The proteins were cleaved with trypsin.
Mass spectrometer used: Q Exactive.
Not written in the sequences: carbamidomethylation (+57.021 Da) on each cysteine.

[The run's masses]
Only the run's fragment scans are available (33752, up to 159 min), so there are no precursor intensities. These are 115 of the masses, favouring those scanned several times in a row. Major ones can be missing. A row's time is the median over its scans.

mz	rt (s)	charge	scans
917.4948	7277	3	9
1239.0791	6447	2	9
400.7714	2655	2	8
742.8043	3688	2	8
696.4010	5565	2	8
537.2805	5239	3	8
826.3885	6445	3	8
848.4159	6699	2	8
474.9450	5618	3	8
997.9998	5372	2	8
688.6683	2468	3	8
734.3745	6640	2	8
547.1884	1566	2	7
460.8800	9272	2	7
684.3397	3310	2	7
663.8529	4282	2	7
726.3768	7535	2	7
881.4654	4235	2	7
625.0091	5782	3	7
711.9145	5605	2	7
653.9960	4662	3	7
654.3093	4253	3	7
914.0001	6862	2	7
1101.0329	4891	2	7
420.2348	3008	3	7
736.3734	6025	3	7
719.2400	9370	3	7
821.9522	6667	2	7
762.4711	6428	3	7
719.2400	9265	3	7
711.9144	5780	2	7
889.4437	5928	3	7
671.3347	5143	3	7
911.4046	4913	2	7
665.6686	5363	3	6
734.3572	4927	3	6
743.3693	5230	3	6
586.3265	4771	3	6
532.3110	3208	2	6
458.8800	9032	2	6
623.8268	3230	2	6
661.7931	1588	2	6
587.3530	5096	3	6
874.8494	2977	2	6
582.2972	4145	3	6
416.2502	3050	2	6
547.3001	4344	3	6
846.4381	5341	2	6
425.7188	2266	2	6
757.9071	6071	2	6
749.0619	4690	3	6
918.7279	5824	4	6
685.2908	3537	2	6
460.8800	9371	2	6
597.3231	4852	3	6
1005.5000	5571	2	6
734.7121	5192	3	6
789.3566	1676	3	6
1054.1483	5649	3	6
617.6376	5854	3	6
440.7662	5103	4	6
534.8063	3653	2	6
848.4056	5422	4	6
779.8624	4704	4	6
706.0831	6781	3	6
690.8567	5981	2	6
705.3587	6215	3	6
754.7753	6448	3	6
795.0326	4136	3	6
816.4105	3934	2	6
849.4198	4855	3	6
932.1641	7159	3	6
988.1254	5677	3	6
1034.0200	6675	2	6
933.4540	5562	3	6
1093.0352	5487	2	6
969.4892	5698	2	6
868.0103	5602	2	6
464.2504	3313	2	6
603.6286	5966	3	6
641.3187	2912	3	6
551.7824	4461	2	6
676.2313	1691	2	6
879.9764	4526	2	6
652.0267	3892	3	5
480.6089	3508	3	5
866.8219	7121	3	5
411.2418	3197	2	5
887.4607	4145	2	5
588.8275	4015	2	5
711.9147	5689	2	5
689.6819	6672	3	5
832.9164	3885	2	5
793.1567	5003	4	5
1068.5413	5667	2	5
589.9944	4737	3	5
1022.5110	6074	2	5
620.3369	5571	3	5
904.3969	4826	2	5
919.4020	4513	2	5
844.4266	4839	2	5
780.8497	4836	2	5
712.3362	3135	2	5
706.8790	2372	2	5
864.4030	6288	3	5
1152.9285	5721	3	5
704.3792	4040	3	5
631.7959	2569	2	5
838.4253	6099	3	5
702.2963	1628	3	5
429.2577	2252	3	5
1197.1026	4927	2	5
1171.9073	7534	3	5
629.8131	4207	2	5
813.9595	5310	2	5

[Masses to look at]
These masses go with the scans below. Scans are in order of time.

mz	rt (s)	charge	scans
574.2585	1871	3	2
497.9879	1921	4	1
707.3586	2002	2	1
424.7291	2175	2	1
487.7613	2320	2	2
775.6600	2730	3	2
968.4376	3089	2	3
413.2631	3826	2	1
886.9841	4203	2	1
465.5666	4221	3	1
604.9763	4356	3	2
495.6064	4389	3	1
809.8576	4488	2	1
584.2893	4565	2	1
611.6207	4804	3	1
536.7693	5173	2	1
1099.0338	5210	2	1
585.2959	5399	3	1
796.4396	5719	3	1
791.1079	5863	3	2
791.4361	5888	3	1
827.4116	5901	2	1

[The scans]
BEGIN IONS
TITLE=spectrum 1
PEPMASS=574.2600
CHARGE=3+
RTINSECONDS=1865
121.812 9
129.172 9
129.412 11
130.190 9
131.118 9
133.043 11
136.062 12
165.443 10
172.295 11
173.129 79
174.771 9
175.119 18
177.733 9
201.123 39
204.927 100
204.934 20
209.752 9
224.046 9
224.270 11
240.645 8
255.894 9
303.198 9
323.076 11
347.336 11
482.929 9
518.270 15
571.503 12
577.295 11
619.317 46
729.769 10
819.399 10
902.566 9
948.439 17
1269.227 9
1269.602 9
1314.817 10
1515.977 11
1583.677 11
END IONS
ID: none found

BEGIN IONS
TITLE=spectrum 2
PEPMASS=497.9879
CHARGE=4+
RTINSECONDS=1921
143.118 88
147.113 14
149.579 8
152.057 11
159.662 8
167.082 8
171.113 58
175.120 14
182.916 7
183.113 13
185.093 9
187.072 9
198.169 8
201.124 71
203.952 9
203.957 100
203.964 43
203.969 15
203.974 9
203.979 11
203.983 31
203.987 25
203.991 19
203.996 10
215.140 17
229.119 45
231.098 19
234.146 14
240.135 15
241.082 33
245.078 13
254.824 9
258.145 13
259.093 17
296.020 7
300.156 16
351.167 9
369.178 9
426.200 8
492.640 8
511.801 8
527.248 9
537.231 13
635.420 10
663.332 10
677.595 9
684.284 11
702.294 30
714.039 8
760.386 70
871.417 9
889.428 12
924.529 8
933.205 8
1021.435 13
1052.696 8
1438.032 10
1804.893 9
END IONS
ID: EKGEEEVAVEEPGKDESK (90%)
Peak labels: [(147.113, "y1"), (231.098, "y4-NH3²⁺"), (234.146, "y2"), (240.135, "b2-H2O"), (258.145, "b2"), (300.156, "internal-EVA"), (426.200, "b4-H2O"), (527.248, "internal-PGKDE"), (663.332, "y6"), (684.284, "b6-H2O"), (702.294, "b6"), (760.386, "y7"), (871.417, "y8-H2O"), (889.428, "y8")]

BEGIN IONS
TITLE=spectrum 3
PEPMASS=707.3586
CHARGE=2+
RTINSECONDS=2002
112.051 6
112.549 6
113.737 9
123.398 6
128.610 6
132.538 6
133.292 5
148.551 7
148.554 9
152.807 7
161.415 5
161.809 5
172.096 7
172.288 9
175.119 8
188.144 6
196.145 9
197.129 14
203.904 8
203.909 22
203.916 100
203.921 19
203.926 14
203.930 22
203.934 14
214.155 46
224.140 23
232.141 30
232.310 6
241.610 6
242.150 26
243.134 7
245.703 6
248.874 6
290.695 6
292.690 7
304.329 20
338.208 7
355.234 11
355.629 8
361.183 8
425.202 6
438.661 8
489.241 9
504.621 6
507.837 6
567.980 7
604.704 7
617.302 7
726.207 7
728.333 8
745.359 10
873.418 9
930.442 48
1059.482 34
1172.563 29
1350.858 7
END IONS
ID: QLLEGQQQQEGR (99%)
Peak labels: [(175.119, "y1"), (214.155, "a2"), (224.140, "b2-H2O"), (232.141, "y2"), (242.150, "b2"), (243.134, "internal-LE"), (338.208, "b3-NH3"), (355.234, "b3"), (361.183, "y3"), (489.241, "y4"), (617.302, "y5"), (728.333, "y6-NH3"), (745.359, "y6"), (873.418, "y7"), (930.442, "y8"), (1059.482, "y9"), (1172.563, "y10")]

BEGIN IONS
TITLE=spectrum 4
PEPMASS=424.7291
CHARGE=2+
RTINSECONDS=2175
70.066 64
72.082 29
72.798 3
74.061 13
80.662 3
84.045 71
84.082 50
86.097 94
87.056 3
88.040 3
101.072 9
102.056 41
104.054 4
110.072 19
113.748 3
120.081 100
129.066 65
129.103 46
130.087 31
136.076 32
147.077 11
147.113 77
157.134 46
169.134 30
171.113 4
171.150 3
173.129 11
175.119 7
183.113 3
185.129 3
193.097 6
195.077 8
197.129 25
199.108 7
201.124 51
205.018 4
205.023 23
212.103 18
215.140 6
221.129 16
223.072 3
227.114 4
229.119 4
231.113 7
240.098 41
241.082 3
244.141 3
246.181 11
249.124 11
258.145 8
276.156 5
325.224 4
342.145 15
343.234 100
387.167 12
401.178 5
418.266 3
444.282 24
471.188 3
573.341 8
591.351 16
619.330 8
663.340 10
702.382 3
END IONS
ID: EQFTPVK (95%)
Peak labels: [(70.066, "immonium P"), (72.082, "immonium V"), (74.061, "immonium T"), (84.045, "immonium E-H2O"), (84.082, "immonium K-NH3"), (101.072, "immonium Q"), (102.056, "a1"), (120.081, "immonium F"), (129.103, "y1-H2O"), (130.087, "y1-NH3"), (147.113, "y1"), (169.134, "internal-PV-CO"), (171.113, "internal-TP-CO"), (197.129, "internal-PV"), (199.108, "internal-TP"), (221.129, "internal-FT-CO"), (231.113, "internal-FT-H2O"), (240.098, "b2-H2O"), (241.082, "b2-NH3"), (246.181, "y2"), (249.124, "internal-FT"), (325.224, "y3-H2O"), (343.234, "y3"), (387.167, "b3-H2O"), (444.282, "y4"), (573.341, "y5-H2O"), (591.351, "y5"), (702.382, "y6-NH3")]

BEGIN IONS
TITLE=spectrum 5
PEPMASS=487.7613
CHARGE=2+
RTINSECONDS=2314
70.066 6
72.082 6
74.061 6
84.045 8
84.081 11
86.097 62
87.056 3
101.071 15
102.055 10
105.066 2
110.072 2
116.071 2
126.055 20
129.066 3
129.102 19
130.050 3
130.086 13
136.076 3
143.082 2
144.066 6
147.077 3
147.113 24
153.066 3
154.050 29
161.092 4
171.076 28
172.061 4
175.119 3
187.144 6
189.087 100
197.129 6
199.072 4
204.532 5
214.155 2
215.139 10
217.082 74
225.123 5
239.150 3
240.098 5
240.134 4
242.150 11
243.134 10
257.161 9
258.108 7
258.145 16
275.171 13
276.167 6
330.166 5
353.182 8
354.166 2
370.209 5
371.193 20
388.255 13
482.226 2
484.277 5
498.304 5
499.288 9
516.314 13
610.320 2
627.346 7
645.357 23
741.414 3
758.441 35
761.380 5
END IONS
ID: SELEQLQK (99%)
Peak labels: [(84.045, "immonium E-H2O"), (84.081, "immonium K-NH3"), (86.097, "immonium L/I"), (101.071, "immonium Q"), (102.055, "immonium E"), (129.102, "y1-H2O"), (130.086, "y1-NH3"), (147.113, "y1"), (189.087, "a2"), (199.072, "b2-H2O"), (214.155, "internal-QL-CO"), (215.139, "internal-EL-CO"), (217.082, "b2"), (225.123, "internal-EL-H2O"), (240.098, "internal-EQ-H2O"), (242.150, "internal-QL"), (243.134, "internal-EL"), (257.161, "y2-H2O"), (258.108, "internal-EQ"), (258.145, "y2-NH3"), (275.171, "y2"), (330.166, "b3"), (353.182, "internal-LEQ-H2O"), (370.209, "internal-QLQ"), (371.193, "internal-LEQ"), (388.255, "y3"), (484.277, "internal-LEQL"), (498.304, "y4-H2O"), (499.288, "y4-NH3"), (516.314, "y4"), (627.346, "y5-H2O"), (645.357, "y5"), (741.414, "y6-NH3"), (758.441, "y6")]

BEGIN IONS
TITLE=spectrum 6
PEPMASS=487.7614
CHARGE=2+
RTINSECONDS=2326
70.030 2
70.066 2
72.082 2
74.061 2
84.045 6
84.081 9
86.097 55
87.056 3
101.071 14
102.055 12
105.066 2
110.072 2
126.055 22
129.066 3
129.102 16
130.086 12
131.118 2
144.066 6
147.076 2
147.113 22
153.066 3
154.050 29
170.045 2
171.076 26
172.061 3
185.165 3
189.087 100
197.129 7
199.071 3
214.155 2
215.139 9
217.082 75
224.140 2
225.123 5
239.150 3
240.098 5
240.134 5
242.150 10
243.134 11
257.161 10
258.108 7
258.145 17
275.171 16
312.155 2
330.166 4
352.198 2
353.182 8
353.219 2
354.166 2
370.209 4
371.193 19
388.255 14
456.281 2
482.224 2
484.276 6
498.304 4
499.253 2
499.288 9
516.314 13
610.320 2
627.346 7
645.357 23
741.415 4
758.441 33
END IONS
Same precursor as scan 5 and at about the same time. Recurring here: that scan's b2, b3, y1, y2, y3, y4, y5 and y6.
ID: SELEQLQK (99%)
Peak labels: [(84.045, "immonium E-H2O"), (84.081, "immonium K-NH3"), (86.097, "immonium L/I"), (101.071, "immonium Q"), (102.055, "immonium E"), (129.102, "y1-H2O"), (130.086, "y1-NH3"), (147.113, "y1"), (189.087, "a2"), (199.071, "b2-H2O"), (214.155, "internal-QL-CO"), (215.139, "internal-EL-CO"), (217.082, "b2"), (225.123, "internal-EL-H2O"), (240.098, "internal-EQ-H2O"), (242.150, "internal-QL"), (243.134, "internal-EL"), (257.161, "y2-H2O"), (258.108, "internal-EQ"), (258.145, "y2-NH3"), (275.171, "y2"), (312.155, "b3-H2O"), (330.166, "b3"), (353.182, "internal-LEQ-H2O"), (370.209, "internal-QLQ"), (371.193, "internal-LEQ"), (388.255, "y3"), (484.276, "internal-LEQL"), (498.304, "y4-H2O"), (499.253, "internal-EQLQ"), (499.288, "y4-NH3"), (516.314, "y4"), (627.346, "y5-H2O"), (645.357, "y5"), (741.415, "y6-NH3"), (758.441, "y6")]

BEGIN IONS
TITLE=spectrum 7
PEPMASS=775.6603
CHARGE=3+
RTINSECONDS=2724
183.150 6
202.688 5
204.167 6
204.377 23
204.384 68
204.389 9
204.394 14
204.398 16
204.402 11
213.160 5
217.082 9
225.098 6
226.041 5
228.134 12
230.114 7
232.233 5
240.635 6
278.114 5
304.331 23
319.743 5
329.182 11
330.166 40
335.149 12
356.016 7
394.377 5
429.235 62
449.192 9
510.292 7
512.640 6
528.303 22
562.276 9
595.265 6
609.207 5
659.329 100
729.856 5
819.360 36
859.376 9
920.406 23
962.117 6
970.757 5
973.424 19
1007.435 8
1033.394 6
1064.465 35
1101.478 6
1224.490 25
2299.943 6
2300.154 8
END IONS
ID: unassigned

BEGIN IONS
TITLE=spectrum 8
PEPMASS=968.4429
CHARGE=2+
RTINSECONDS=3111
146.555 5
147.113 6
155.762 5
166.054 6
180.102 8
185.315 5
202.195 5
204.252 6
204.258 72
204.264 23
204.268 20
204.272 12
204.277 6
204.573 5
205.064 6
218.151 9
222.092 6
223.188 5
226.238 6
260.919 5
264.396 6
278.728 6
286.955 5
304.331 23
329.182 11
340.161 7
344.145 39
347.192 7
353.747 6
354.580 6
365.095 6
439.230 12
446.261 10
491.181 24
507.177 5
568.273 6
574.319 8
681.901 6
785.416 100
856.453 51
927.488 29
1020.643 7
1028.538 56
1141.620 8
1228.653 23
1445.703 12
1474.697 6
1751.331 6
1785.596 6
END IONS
ID: not identified

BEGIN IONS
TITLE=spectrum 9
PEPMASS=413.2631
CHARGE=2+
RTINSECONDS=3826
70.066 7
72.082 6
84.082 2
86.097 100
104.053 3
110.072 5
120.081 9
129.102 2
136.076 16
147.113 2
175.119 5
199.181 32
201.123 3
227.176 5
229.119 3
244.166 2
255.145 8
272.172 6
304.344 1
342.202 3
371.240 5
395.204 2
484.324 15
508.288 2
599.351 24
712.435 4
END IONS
ID: LIDIVPR (50%); else LIDLVPR (50%)
Leucine and isoleucine cannot be told apart here.
Peak labels (best match): [(70.066, "immonium P"), (72.082, "immonium V"), (86.097, "immonium L/I"), (175.119, "y1"), (199.181, "a2"), (201.123, "internal-ID-CO"), (227.176, "b2"), (229.119, "internal-ID"), (255.145, "y2-NH3"), (272.172, "y2"), (342.202, "b3"), (371.240, "y3"), (484.324, "y4"), (599.351, "y5"), (712.435, "y6")]

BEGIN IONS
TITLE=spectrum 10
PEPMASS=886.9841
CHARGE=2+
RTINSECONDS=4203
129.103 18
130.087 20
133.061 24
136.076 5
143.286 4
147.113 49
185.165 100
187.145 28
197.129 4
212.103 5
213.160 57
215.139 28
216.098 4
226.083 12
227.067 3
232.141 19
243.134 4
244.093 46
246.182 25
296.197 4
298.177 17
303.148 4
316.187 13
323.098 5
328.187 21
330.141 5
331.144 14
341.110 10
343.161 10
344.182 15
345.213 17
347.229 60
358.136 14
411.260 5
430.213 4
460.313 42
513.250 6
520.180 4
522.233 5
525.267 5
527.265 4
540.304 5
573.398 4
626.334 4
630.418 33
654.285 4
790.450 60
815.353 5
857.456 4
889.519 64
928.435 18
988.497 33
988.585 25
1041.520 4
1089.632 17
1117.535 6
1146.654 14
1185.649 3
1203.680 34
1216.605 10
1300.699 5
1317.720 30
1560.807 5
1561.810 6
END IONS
ID: LVDQNGGTVVCGIITVK (99%)
Peak labels: [(129.103, "y1-H2O"), (130.087, "y1-NH3"), (147.113, "y1"), (185.165, "a2"), (213.160, "b2"), (216.098, "internal-GGT"), (244.093, "internal-DQ"), (246.182, "y2"), (328.187, "b3"), (330.141, "internal-NGGT"), (331.144, "internal-CGI"), (343.161, "internal-VDQ"), (347.229, "y3"), (358.136, "internal-DQN"), (430.213, "internal-VCGI"), (460.313, "y4"), (573.398, "y5"), (630.418, "y6"), (790.450, "y7"), (889.519, "y8"), (988.585, "y9"), (1089.632, "y10"), (1146.654, "y11"), (1203.680, "y12"), (1300.699, "y13-NH3"), (1317.720, "y13"), (1560.807, "y15"), (1561.810, "y15 isotope")]
Apparently also in the isolation window: TITLEVEPSDSIENVK, 2+, precursor 887.46. Ions: b2 215.139, b3 316.187, y9 988.497, y10 1117.535, y11 1216.605

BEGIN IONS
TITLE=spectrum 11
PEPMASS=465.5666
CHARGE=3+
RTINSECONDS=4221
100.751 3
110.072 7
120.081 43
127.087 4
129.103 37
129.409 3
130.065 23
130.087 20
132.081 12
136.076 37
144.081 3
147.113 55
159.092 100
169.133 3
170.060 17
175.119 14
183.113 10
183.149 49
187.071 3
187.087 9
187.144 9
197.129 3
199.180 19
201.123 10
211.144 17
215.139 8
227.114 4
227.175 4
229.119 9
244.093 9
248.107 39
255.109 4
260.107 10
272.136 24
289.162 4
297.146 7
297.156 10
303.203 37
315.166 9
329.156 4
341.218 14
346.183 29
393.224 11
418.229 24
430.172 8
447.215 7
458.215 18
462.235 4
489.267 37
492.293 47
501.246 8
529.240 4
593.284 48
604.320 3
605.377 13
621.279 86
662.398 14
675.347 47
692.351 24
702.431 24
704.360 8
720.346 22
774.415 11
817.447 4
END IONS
ID: RDWYVWADGVK (99%)
Peak labels: [(129.103, "y1-H2O"), (130.087, "y1-NH3"), (136.076, "immonium Y"), (147.113, "y1"), (159.092, "immonium W"), (187.071, "internal-AD"), (244.093, "internal-ADG"), (255.109, "b2-NH3"), (272.136, "b2"), (303.203, "y3"), (418.229, "y4"), (430.172, "internal-WADG"), (458.215, "b3"), (489.267, "y5"), (593.284, "a4"), (621.279, "b4"), (675.347, "y6"), (692.351, "a5"), (720.346, "b5"), (774.415, "y7")]

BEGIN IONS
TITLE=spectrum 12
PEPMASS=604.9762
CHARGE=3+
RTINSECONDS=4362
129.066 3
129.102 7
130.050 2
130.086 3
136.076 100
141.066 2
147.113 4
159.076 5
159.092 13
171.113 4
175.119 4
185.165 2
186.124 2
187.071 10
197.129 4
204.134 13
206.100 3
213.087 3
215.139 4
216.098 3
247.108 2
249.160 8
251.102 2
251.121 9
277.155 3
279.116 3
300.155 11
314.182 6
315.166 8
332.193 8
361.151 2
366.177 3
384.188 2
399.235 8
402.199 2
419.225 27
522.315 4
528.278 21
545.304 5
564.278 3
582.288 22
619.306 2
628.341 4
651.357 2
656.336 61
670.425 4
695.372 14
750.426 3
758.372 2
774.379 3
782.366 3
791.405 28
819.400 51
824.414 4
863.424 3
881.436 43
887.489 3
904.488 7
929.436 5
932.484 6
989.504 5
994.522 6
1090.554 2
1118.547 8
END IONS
ID: RELEQYIGELYSQGK (99%)
Peak labels: [(129.102, "y1-H2O"), (130.086, "y1-NH3"), (136.076, "immonium Y"), (147.113, "y1"), (159.076, "internal-GE-CO"), (171.113, "internal-IG"), (186.124, "y2-H2O"), (187.071, "internal-GE"), (204.134, "y2"), (216.098, "internal-SQ"), (249.160, "internal-YI-CO"), (251.102, "internal-YS"), (277.155, "internal-YI"), (300.155, "internal-IGE"), (314.182, "y3-H2O"), (315.166, "y3-NH3"), (332.193, "y3"), (399.235, "b3"), (402.199, "y4-NH3"), (419.225, "y4"), (528.278, "b4"), (564.278, "y5-H2O"), (582.288, "y5"), (628.341, "a5"), (656.336, "b5"), (695.372, "y6"), (791.405, "a6"), (819.400, "b6"), (824.414, "y7"), (863.424, "y8-H2O"), (881.436, "y8"), (904.488, "a7"), (932.484, "b7"), (989.504, "b8"), (994.522, "y9"), (1090.554, "a9"), (1118.547, "b9")]

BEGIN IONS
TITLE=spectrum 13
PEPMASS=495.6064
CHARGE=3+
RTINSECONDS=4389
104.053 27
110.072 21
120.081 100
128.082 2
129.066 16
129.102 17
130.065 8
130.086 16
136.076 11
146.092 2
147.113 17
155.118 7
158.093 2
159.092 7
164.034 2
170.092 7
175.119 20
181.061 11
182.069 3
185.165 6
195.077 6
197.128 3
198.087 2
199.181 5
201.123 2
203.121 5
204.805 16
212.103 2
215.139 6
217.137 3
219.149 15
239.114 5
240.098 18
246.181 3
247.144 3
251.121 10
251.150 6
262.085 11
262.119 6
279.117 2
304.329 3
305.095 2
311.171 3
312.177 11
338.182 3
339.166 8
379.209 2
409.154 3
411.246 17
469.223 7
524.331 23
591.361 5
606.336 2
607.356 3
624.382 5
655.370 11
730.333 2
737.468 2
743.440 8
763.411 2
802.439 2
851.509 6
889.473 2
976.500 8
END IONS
ID: QQVMFNLQHLVK (90%)
Peak labels: [(104.053, "immonium M"), (110.072, "immonium H"), (120.081, "immonium F"), (129.102, "y1-H2O"), (130.086, "y1-NH3"), (147.113, "y1"), (239.114, "b2-H2O"), (240.098, "b2-NH3"), (246.181, "y2"), (251.121, "internal-MF-CO"), (251.150, "internal-HL"), (262.119, "internal-FN"), (279.117, "internal-MF"), (338.182, "b3-H2O"), (339.166, "b3-NH3"), (379.209, "internal-LQH"), (469.223, "b4-H2O"), (606.336, "y10-NH3²⁺"), (607.356, "y5-NH3"), (624.382, "y5"), (730.333, "b6-H2O"), (737.468, "y6"), (851.509, "y7")]
Apparently also in the isolation window: NM[Oxidation]FVSSFMLVHR, 3+, precursor 495.24. Ions: y1 175.119, b2 262.085, y2 312.177, b3 409.154, y3 411.246, y4 524.331, y5 655.370, y6 802.439, y7 889.473, y8 976.500

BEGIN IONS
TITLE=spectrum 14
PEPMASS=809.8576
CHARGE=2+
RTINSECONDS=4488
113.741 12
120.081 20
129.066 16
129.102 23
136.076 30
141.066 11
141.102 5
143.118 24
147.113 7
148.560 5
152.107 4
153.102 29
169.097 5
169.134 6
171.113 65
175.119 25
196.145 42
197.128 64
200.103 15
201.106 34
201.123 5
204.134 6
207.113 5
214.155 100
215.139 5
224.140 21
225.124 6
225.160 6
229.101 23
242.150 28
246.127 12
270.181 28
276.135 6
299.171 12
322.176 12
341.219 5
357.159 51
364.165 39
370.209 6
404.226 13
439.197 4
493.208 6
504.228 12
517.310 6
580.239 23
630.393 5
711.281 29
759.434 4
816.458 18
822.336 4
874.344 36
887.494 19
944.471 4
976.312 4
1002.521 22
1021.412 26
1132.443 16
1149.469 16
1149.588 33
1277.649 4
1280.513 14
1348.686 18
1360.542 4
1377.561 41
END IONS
ID: QLPMQFYMSECGK (99%)
Peak labels: [(120.081, "immonium F"), (129.102, "y1-H2O"), (136.076, "immonium Y"), (147.113, "y1"), (201.106, "internal-PM-CO"), (204.134, "y2"), (214.155, "a2"), (224.140, "b2-H2O"), (225.124, "b2-NH3"), (229.101, "internal-PM"), (242.150, "b2"), (276.135, "internal-QF"), (322.176, "b3-NH3"), (357.159, "internal-PMQ"), (364.165, "y3"), (439.197, "internal-QFY"), (493.208, "y4"), (504.228, "internal-PMQF"), (580.239, "y5"), (711.281, "y6"), (874.344, "y7"), (1021.412, "y8"), (1132.443, "y9-NH3"), (1149.469, "y9"), (1280.513, "y10"), (1360.542, "y11-NH3"), (1377.561, "y11")]
Apparently also in the isolation window: AVVAQFDAGELITQR, 2+, precursor 809.43. Ions: b2 171.113, y1 175.119, b3 270.181, b4 341.219, y3 404.226, y4 517.310, y5 630.393, y6 759.434, y7 816.458, y8 887.494, y9 1002.521, y10 1149.588, y11 1277.649, y12 1348.686

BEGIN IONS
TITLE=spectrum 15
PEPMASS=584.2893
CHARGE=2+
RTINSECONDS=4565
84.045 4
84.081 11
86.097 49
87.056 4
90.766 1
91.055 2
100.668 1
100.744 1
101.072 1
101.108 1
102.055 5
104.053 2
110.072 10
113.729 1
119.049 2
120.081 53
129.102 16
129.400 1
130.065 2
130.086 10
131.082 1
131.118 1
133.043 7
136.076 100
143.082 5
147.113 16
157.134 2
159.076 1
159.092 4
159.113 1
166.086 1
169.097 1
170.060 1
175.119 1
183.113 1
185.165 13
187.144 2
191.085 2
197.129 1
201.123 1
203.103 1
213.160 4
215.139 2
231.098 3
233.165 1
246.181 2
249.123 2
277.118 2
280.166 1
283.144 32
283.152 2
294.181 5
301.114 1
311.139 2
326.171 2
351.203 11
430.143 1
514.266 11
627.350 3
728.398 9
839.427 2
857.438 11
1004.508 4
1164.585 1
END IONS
ID: YFETLYGFK (99%)
Peak labels: [(84.045, "immonium E-H2O"), (84.081, "immonium K-NH3"), (86.097, "immonium L/I"), (101.108, "immonium K"), (102.055, "immonium E"), (120.081, "immonium F"), (129.102, "y1-H2O"), (130.086, "y1-NH3"), (136.076, "immonium Y"), (147.113, "y1"), (187.144, "internal-TL-CO"), (197.129, "internal-TL-H2O"), (203.103, "internal-ET-CO"), (215.139, "internal-TL"), (231.098, "internal-ET"), (249.123, "y4-NH3²⁺"), (277.118, "internal-FE"), (283.144, "a2"), (294.181, "y2"), (311.139, "b2"), (351.203, "y3"), (514.266, "y4"), (627.350, "y5"), (728.398, "y6"), (839.427, "y7-H2O"), (857.438, "y7"), (1004.508, "y8")]

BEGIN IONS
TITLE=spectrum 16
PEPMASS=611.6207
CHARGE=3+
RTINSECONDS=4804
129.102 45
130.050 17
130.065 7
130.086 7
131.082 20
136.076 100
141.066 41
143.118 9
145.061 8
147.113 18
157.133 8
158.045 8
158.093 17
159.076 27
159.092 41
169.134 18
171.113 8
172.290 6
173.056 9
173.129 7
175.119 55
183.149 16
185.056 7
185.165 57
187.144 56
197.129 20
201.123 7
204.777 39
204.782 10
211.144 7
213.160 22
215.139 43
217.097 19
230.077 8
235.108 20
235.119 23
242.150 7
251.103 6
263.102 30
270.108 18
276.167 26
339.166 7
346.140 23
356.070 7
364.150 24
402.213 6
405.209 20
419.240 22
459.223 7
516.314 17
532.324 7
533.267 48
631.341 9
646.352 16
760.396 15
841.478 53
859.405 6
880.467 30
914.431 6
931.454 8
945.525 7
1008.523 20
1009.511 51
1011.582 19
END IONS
ID: FDTIFDYGNNLQETR (99%)
Peak labels: [(136.076, "immonium Y"), (158.093, "y1-NH3"), (175.119, "y1"), (235.108, "a2"), (263.102, "b2"), (276.167, "y2"), (346.140, "b3-H2O"), (364.150, "b3"), (405.209, "y3"), (459.223, "b4-H2O"), (533.267, "y4"), (646.352, "y5"), (760.396, "y6"), (914.431, "y8-NH3"), (931.454, "y8")]
Apparently also in the isolation window: VIESFNIPFR, 2+, precursor 611.34. Ions: b2 213.160, y3 419.240, y4 532.324, y7 880.467, y8 1009.511

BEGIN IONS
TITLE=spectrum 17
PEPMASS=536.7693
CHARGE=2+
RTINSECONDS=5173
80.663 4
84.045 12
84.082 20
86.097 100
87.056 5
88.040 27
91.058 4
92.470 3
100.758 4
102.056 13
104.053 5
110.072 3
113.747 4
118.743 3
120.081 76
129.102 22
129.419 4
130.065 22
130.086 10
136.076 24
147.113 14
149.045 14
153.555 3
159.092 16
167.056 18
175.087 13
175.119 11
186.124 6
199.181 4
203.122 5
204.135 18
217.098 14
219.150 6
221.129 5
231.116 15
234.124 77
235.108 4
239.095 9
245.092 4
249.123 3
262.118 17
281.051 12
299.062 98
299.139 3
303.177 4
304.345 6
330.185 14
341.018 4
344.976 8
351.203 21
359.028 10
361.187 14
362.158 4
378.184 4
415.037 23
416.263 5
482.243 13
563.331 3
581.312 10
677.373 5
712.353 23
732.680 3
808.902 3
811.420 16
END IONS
ID: NFVMVMFGK (99%)
Peak labels: [(84.082, "immonium K-NH3"), (87.056, "a1"), (104.053, "immonium M"), (120.081, "immonium F"), (129.102, "y1-H2O"), (130.086, "y1-NH3"), (147.113, "y1"), (186.124, "y2-H2O"), (204.135, "y2"), (234.124, "a2"), (245.092, "b2-NH3"), (262.118, "b2"), (330.185, "internal-VMV"), (351.203, "y3"), (361.187, "b3"), (362.158, "internal-MVM"), (378.184, "internal-FVM"), (482.243, "y4"), (581.312, "y5"), (712.353, "y6"), (811.420, "y7")]

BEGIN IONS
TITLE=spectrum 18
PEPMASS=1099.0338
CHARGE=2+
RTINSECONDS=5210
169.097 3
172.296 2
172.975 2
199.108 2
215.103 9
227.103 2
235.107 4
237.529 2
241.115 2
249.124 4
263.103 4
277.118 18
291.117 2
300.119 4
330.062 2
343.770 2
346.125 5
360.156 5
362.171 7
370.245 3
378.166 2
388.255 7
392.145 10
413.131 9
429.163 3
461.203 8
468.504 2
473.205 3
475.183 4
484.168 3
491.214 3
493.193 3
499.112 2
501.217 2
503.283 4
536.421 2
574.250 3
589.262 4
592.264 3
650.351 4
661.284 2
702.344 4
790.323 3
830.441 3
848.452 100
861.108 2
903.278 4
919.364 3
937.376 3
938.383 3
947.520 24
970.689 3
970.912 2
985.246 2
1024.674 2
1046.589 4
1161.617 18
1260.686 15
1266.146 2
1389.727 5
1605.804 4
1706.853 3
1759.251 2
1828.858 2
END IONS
ID: VDFETSEEVDVVPTFDQLK (99%)
Peak labels: [(199.108, "internal-PT"), (215.103, "b2"), (235.107, "internal-DF-CO"), (249.124, "internal-TF"), (263.103, "internal-DF"), (277.118, "internal-FE"), (346.125, "internal-SEE"), (360.156, "internal-FET-H2O"), (362.171, "b3"), (370.245, "y3-H2O"), (378.166, "internal-FET"), (388.255, "y3"), (392.145, "internal-DFE"), (461.203, "internal-PTFD"), (473.205, "b4-H2O"), (491.214, "b4"), (493.193, "internal-DFET"), (503.283, "y4"), (574.250, "b5-H2O"), (589.262, "internal-PTFDQ"), (592.264, "b5"), (650.351, "y5"), (661.284, "b6-H2O"), (702.344, "internal-PTFDQL"), (790.323, "b7-H2O"), (830.441, "y7-H2O"), (848.452, "y7"), (919.364, "b8-H2O"), (937.376, "b8"), (938.383, "b8 isotope"), (947.520, "y8"), (1046.589, "y9"), (1161.617, "y10"), (1260.686, "y11"), (1389.727, "y12"), (1605.804, "y14"), (1706.853, "y15")]

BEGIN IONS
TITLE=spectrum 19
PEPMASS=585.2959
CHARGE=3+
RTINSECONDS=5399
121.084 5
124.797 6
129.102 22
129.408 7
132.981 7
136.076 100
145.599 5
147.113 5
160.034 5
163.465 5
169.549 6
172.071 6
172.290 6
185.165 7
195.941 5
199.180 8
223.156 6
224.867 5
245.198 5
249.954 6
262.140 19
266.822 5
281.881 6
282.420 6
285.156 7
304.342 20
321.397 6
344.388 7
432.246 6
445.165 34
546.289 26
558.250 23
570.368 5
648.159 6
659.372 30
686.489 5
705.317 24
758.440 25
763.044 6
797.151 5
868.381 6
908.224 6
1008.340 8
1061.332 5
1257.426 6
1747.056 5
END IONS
ID: CFHIFYQVLNGLDK (99%)
Peak labels: [(129.102, "y1-H2O"), (136.076, "immonium Y"), (147.113, "y1"), (172.071, "internal-NG"), (262.140, "y2"), (285.156, "internal-LNG"), (432.246, "y4"), (445.165, "b3"), (546.289, "y5"), (558.250, "b4"), (659.372, "y6"), (705.317, "b5"), (758.440, "y7"), (868.381, "b6")]

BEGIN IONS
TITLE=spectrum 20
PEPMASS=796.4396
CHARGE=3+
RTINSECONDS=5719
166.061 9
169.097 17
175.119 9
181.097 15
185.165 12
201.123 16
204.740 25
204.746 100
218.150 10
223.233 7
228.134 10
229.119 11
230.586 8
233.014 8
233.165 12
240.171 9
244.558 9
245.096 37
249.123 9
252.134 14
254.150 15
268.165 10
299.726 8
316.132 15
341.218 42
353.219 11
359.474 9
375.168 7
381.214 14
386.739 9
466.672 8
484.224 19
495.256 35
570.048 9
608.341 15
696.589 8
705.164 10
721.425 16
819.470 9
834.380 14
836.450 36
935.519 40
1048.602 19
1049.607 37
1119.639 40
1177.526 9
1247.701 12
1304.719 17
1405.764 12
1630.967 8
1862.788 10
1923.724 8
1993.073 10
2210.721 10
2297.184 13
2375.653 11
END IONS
ID: M[Oxidation]PASVKPGVVTGQALVDLLNYAK (99%)
Peak labels: [(181.097, "b2-CH4SO"), (201.123, "y2-NH3"), (218.150, "y2"), (245.096, "b2"), (252.134, "b3-CH4SO"), (254.150, "internal-PGV"), (316.132, "b3"), (341.218, "internal-LLN"), (353.219, "internal-PGVV"), (381.214, "y3"), (484.224, "b5-H2O"), (495.256, "y4"), (608.341, "y5"), (721.425, "y6"), (819.470, "b9-CH4SO"), (836.450, "y7"), (935.519, "y8"), (1048.602, "y9"), (1119.639, "y10"), (1247.701, "y11"), (1304.719, "y12"), (1405.764, "y13")]

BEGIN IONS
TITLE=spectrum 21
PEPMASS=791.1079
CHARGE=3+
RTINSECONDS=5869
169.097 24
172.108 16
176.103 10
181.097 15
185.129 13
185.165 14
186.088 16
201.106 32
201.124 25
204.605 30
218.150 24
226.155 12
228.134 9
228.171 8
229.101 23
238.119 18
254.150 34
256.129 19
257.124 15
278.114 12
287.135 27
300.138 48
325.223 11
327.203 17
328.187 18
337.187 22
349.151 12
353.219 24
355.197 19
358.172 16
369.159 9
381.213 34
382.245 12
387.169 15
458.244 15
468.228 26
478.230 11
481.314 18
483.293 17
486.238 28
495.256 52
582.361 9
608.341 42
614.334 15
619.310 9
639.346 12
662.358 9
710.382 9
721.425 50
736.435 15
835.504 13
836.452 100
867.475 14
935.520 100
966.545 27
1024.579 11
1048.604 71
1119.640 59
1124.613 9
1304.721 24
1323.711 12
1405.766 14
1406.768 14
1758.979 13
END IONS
Relative to scan 20, this peptide measures about 16.00 Da lighter. Shared peaks include scan 20's y5, y6, y7, y8, y9, y10, y12 and y13. Moved by the same mass: that scan's b2 to 229.101, b3 to 300.138.
ID: MPASVKPGVVTGQALVDLLNYAK (99%)
Peak labels: [(169.097, "internal-PA"), (185.129, "internal-AL"), (186.088, "internal-GQ"), (201.106, "a2"), (201.124, "y2-NH3"), (218.150, "y2"), (226.155, "internal-KP"), (228.134, "internal-LN"), (228.171, "internal-VK"), (229.101, "b2"), (238.119, "internal-PAS-H2O"), (254.150, "internal-PGV"), (256.129, "internal-PAS"), (257.124, "internal-GQA"), (278.114, "internal-NY"), (287.135, "internal-TGQ"), (300.138, "b3"), (325.223, "internal-VKP"), (328.187, "internal-LVD"), (349.151, "internal-NYA"), (353.219, "internal-PGVV"), (355.197, "internal-PASV"), (358.172, "internal-TGQA"), (369.159, "b4-H2O"), (381.213, "y3"), (382.245, "internal-VKPG"), (387.169, "b4"), (458.244, "a5"), (468.228, "b5-H2O"), (478.230, "y4-NH3"), (483.293, "internal-PASVK"), (486.238, "b5"), (495.256, "y4"), (608.341, "y5"), (614.334, "b6"), (662.358, "b14²⁺"), (710.382, "b15-NH3²⁺"), (721.425, "y6"), (836.452, "y7"), (867.475, "b9"), (935.520, "y8"), (966.545, "b10"), (1048.604, "y9"), (1119.640, "y10"), (1124.613, "b12"), (1304.721, "y12"), (1323.711, "b14"), (1405.766, "y13"), (1406.768, "y13 isotope")]

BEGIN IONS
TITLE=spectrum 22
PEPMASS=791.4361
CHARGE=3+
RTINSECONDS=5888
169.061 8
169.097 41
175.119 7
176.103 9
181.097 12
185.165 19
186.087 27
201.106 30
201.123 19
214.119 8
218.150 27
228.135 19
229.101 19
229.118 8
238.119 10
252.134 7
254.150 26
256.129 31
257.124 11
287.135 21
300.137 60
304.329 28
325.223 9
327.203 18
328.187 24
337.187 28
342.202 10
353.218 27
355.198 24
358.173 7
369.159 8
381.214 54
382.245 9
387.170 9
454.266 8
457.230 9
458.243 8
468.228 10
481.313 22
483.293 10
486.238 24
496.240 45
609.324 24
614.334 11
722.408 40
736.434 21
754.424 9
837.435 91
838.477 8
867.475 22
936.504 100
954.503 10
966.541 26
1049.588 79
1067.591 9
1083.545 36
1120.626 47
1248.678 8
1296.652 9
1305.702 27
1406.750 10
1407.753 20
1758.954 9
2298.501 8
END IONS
Compared with scan 21, the neutral mass is about 0.98 Da heavier. Shared peaks include scan 21's b3, b4, b5, b6, b9, b10, y2 and y3. Moved by the same mass: that scan's y4 to 496.240, y5 to 609.324, y6 to 722.408, y7 to 837.435, y8 to 936.504.
ID: MPASVKPGVVTGQALVDLLN[Deamidated]YAK (99%)
Peak labels: [(169.097, "internal-PA"), (186.087, "internal-GQ"), (201.106, "a2"), (201.123, "y2-NH3"), (218.150, "y2"), (229.101, "b2"), (229.118, "internal-DL"), (238.119, "internal-PAS-H2O"), (254.150, "internal-PGV"), (256.129, "internal-PAS"), (257.124, "internal-GQA"), (287.135, "internal-TGQ"), (300.137, "b3"), (325.223, "internal-VKP"), (328.187, "internal-LVD"), (342.202, "internal-DLL"), (353.218, "internal-PGVV"), (355.198, "internal-PASV"), (358.173, "internal-TGQA"), (369.159, "b4-H2O"), (381.214, "y3"), (382.245, "internal-VKPG"), (387.170, "b4"), (454.266, "internal-PGVVT"), (457.230, "internal-DLLN[Deamidated]"), (458.243, "a5"), (468.228, "b5-H2O"), (483.293, "internal-PASVK"), (486.238, "b5"), (496.240, "y4"), (609.324, "y5"), (614.334, "b6"), (722.408, "y6"), (837.435, "y7"), (867.475, "b9"), (936.504, "y8"), (966.541, "b10"), (1049.588, "y9"), (1067.591, "b11"), (1120.626, "y10"), (1248.678, "y11"), (1305.702, "y12"), (1406.750, "y13"), (1758.954, "y17")]

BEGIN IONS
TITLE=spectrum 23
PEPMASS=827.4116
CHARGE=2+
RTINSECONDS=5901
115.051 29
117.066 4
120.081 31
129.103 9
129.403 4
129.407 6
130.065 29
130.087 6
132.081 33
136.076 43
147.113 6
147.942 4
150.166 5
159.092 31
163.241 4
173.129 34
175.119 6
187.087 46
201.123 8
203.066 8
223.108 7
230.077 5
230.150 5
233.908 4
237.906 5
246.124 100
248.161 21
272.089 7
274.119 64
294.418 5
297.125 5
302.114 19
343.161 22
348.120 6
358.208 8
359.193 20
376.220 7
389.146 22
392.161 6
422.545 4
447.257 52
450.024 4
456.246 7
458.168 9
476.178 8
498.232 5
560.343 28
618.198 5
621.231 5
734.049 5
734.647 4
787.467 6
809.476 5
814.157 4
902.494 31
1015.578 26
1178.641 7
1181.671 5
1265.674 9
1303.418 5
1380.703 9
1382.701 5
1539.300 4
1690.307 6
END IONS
ID: SWDSYIDNLIAQTK (99%)
Peak labels: [(129.103, "y1-H2O"), (130.087, "y1-NH3"), (136.076, "immonium Y"), (147.113, "y1"), (159.092, "immonium W"), (203.066, "internal-DS"), (230.077, "internal-DN"), (230.150, "y2-H2O"), (246.124, "a2"), (248.161, "y2"), (274.119, "b2"), (302.114, "internal-WD"), (343.161, "internal-IDN"), (358.208, "y3-H2O"), (359.193, "y3-NH3"), (376.220, "y3"), (389.146, "b3"), (447.257, "y4"), (456.246, "internal-IDNL"), (458.168, "b4-H2O"), (476.178, "b4"), (560.343, "y5"), (621.231, "b5-H2O"), (787.467, "y7"), (902.494, "y8"), (1015.578, "y9"), (1178.641, "y10"), (1265.674, "y11"), (1380.703, "y12")]

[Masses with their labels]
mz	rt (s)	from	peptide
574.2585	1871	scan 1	unassigned
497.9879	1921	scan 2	EKGEEEVAVEEPGKDESK
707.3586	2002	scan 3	QLLEGQQQQEGR
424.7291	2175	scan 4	EQFTPVK
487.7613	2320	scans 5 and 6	SELEQLQK
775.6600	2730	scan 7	unassigned
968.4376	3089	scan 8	unassigned
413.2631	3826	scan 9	LIDIVPR (I or L uncertain)
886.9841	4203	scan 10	LVDQNGGTVVCGIITVK
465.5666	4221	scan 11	RDWYVWADGVK
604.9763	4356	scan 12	RELEQYIGELYSQGK
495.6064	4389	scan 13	QQVMFNLQHLVK
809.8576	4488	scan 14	QLPMQFYMSECGK
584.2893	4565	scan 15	YFETLYGFK
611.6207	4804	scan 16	FDTIFDYGNNLQETR
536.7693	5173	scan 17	NFVMVMFGK
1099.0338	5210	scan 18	VDFETSEEVDVVPTFDQLK
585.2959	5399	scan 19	CFHIFYQVLNGLDK
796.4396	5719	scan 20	M[Oxidation]PASVKPGVVTGQALVDLLNYAK
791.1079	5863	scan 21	MPASVKPGVVTGQALVDLLNYAK
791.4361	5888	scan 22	MPASVKPGVVTGQALVDLLN[Deamidated]YAK
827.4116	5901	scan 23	SWDSYIDNLIAQTK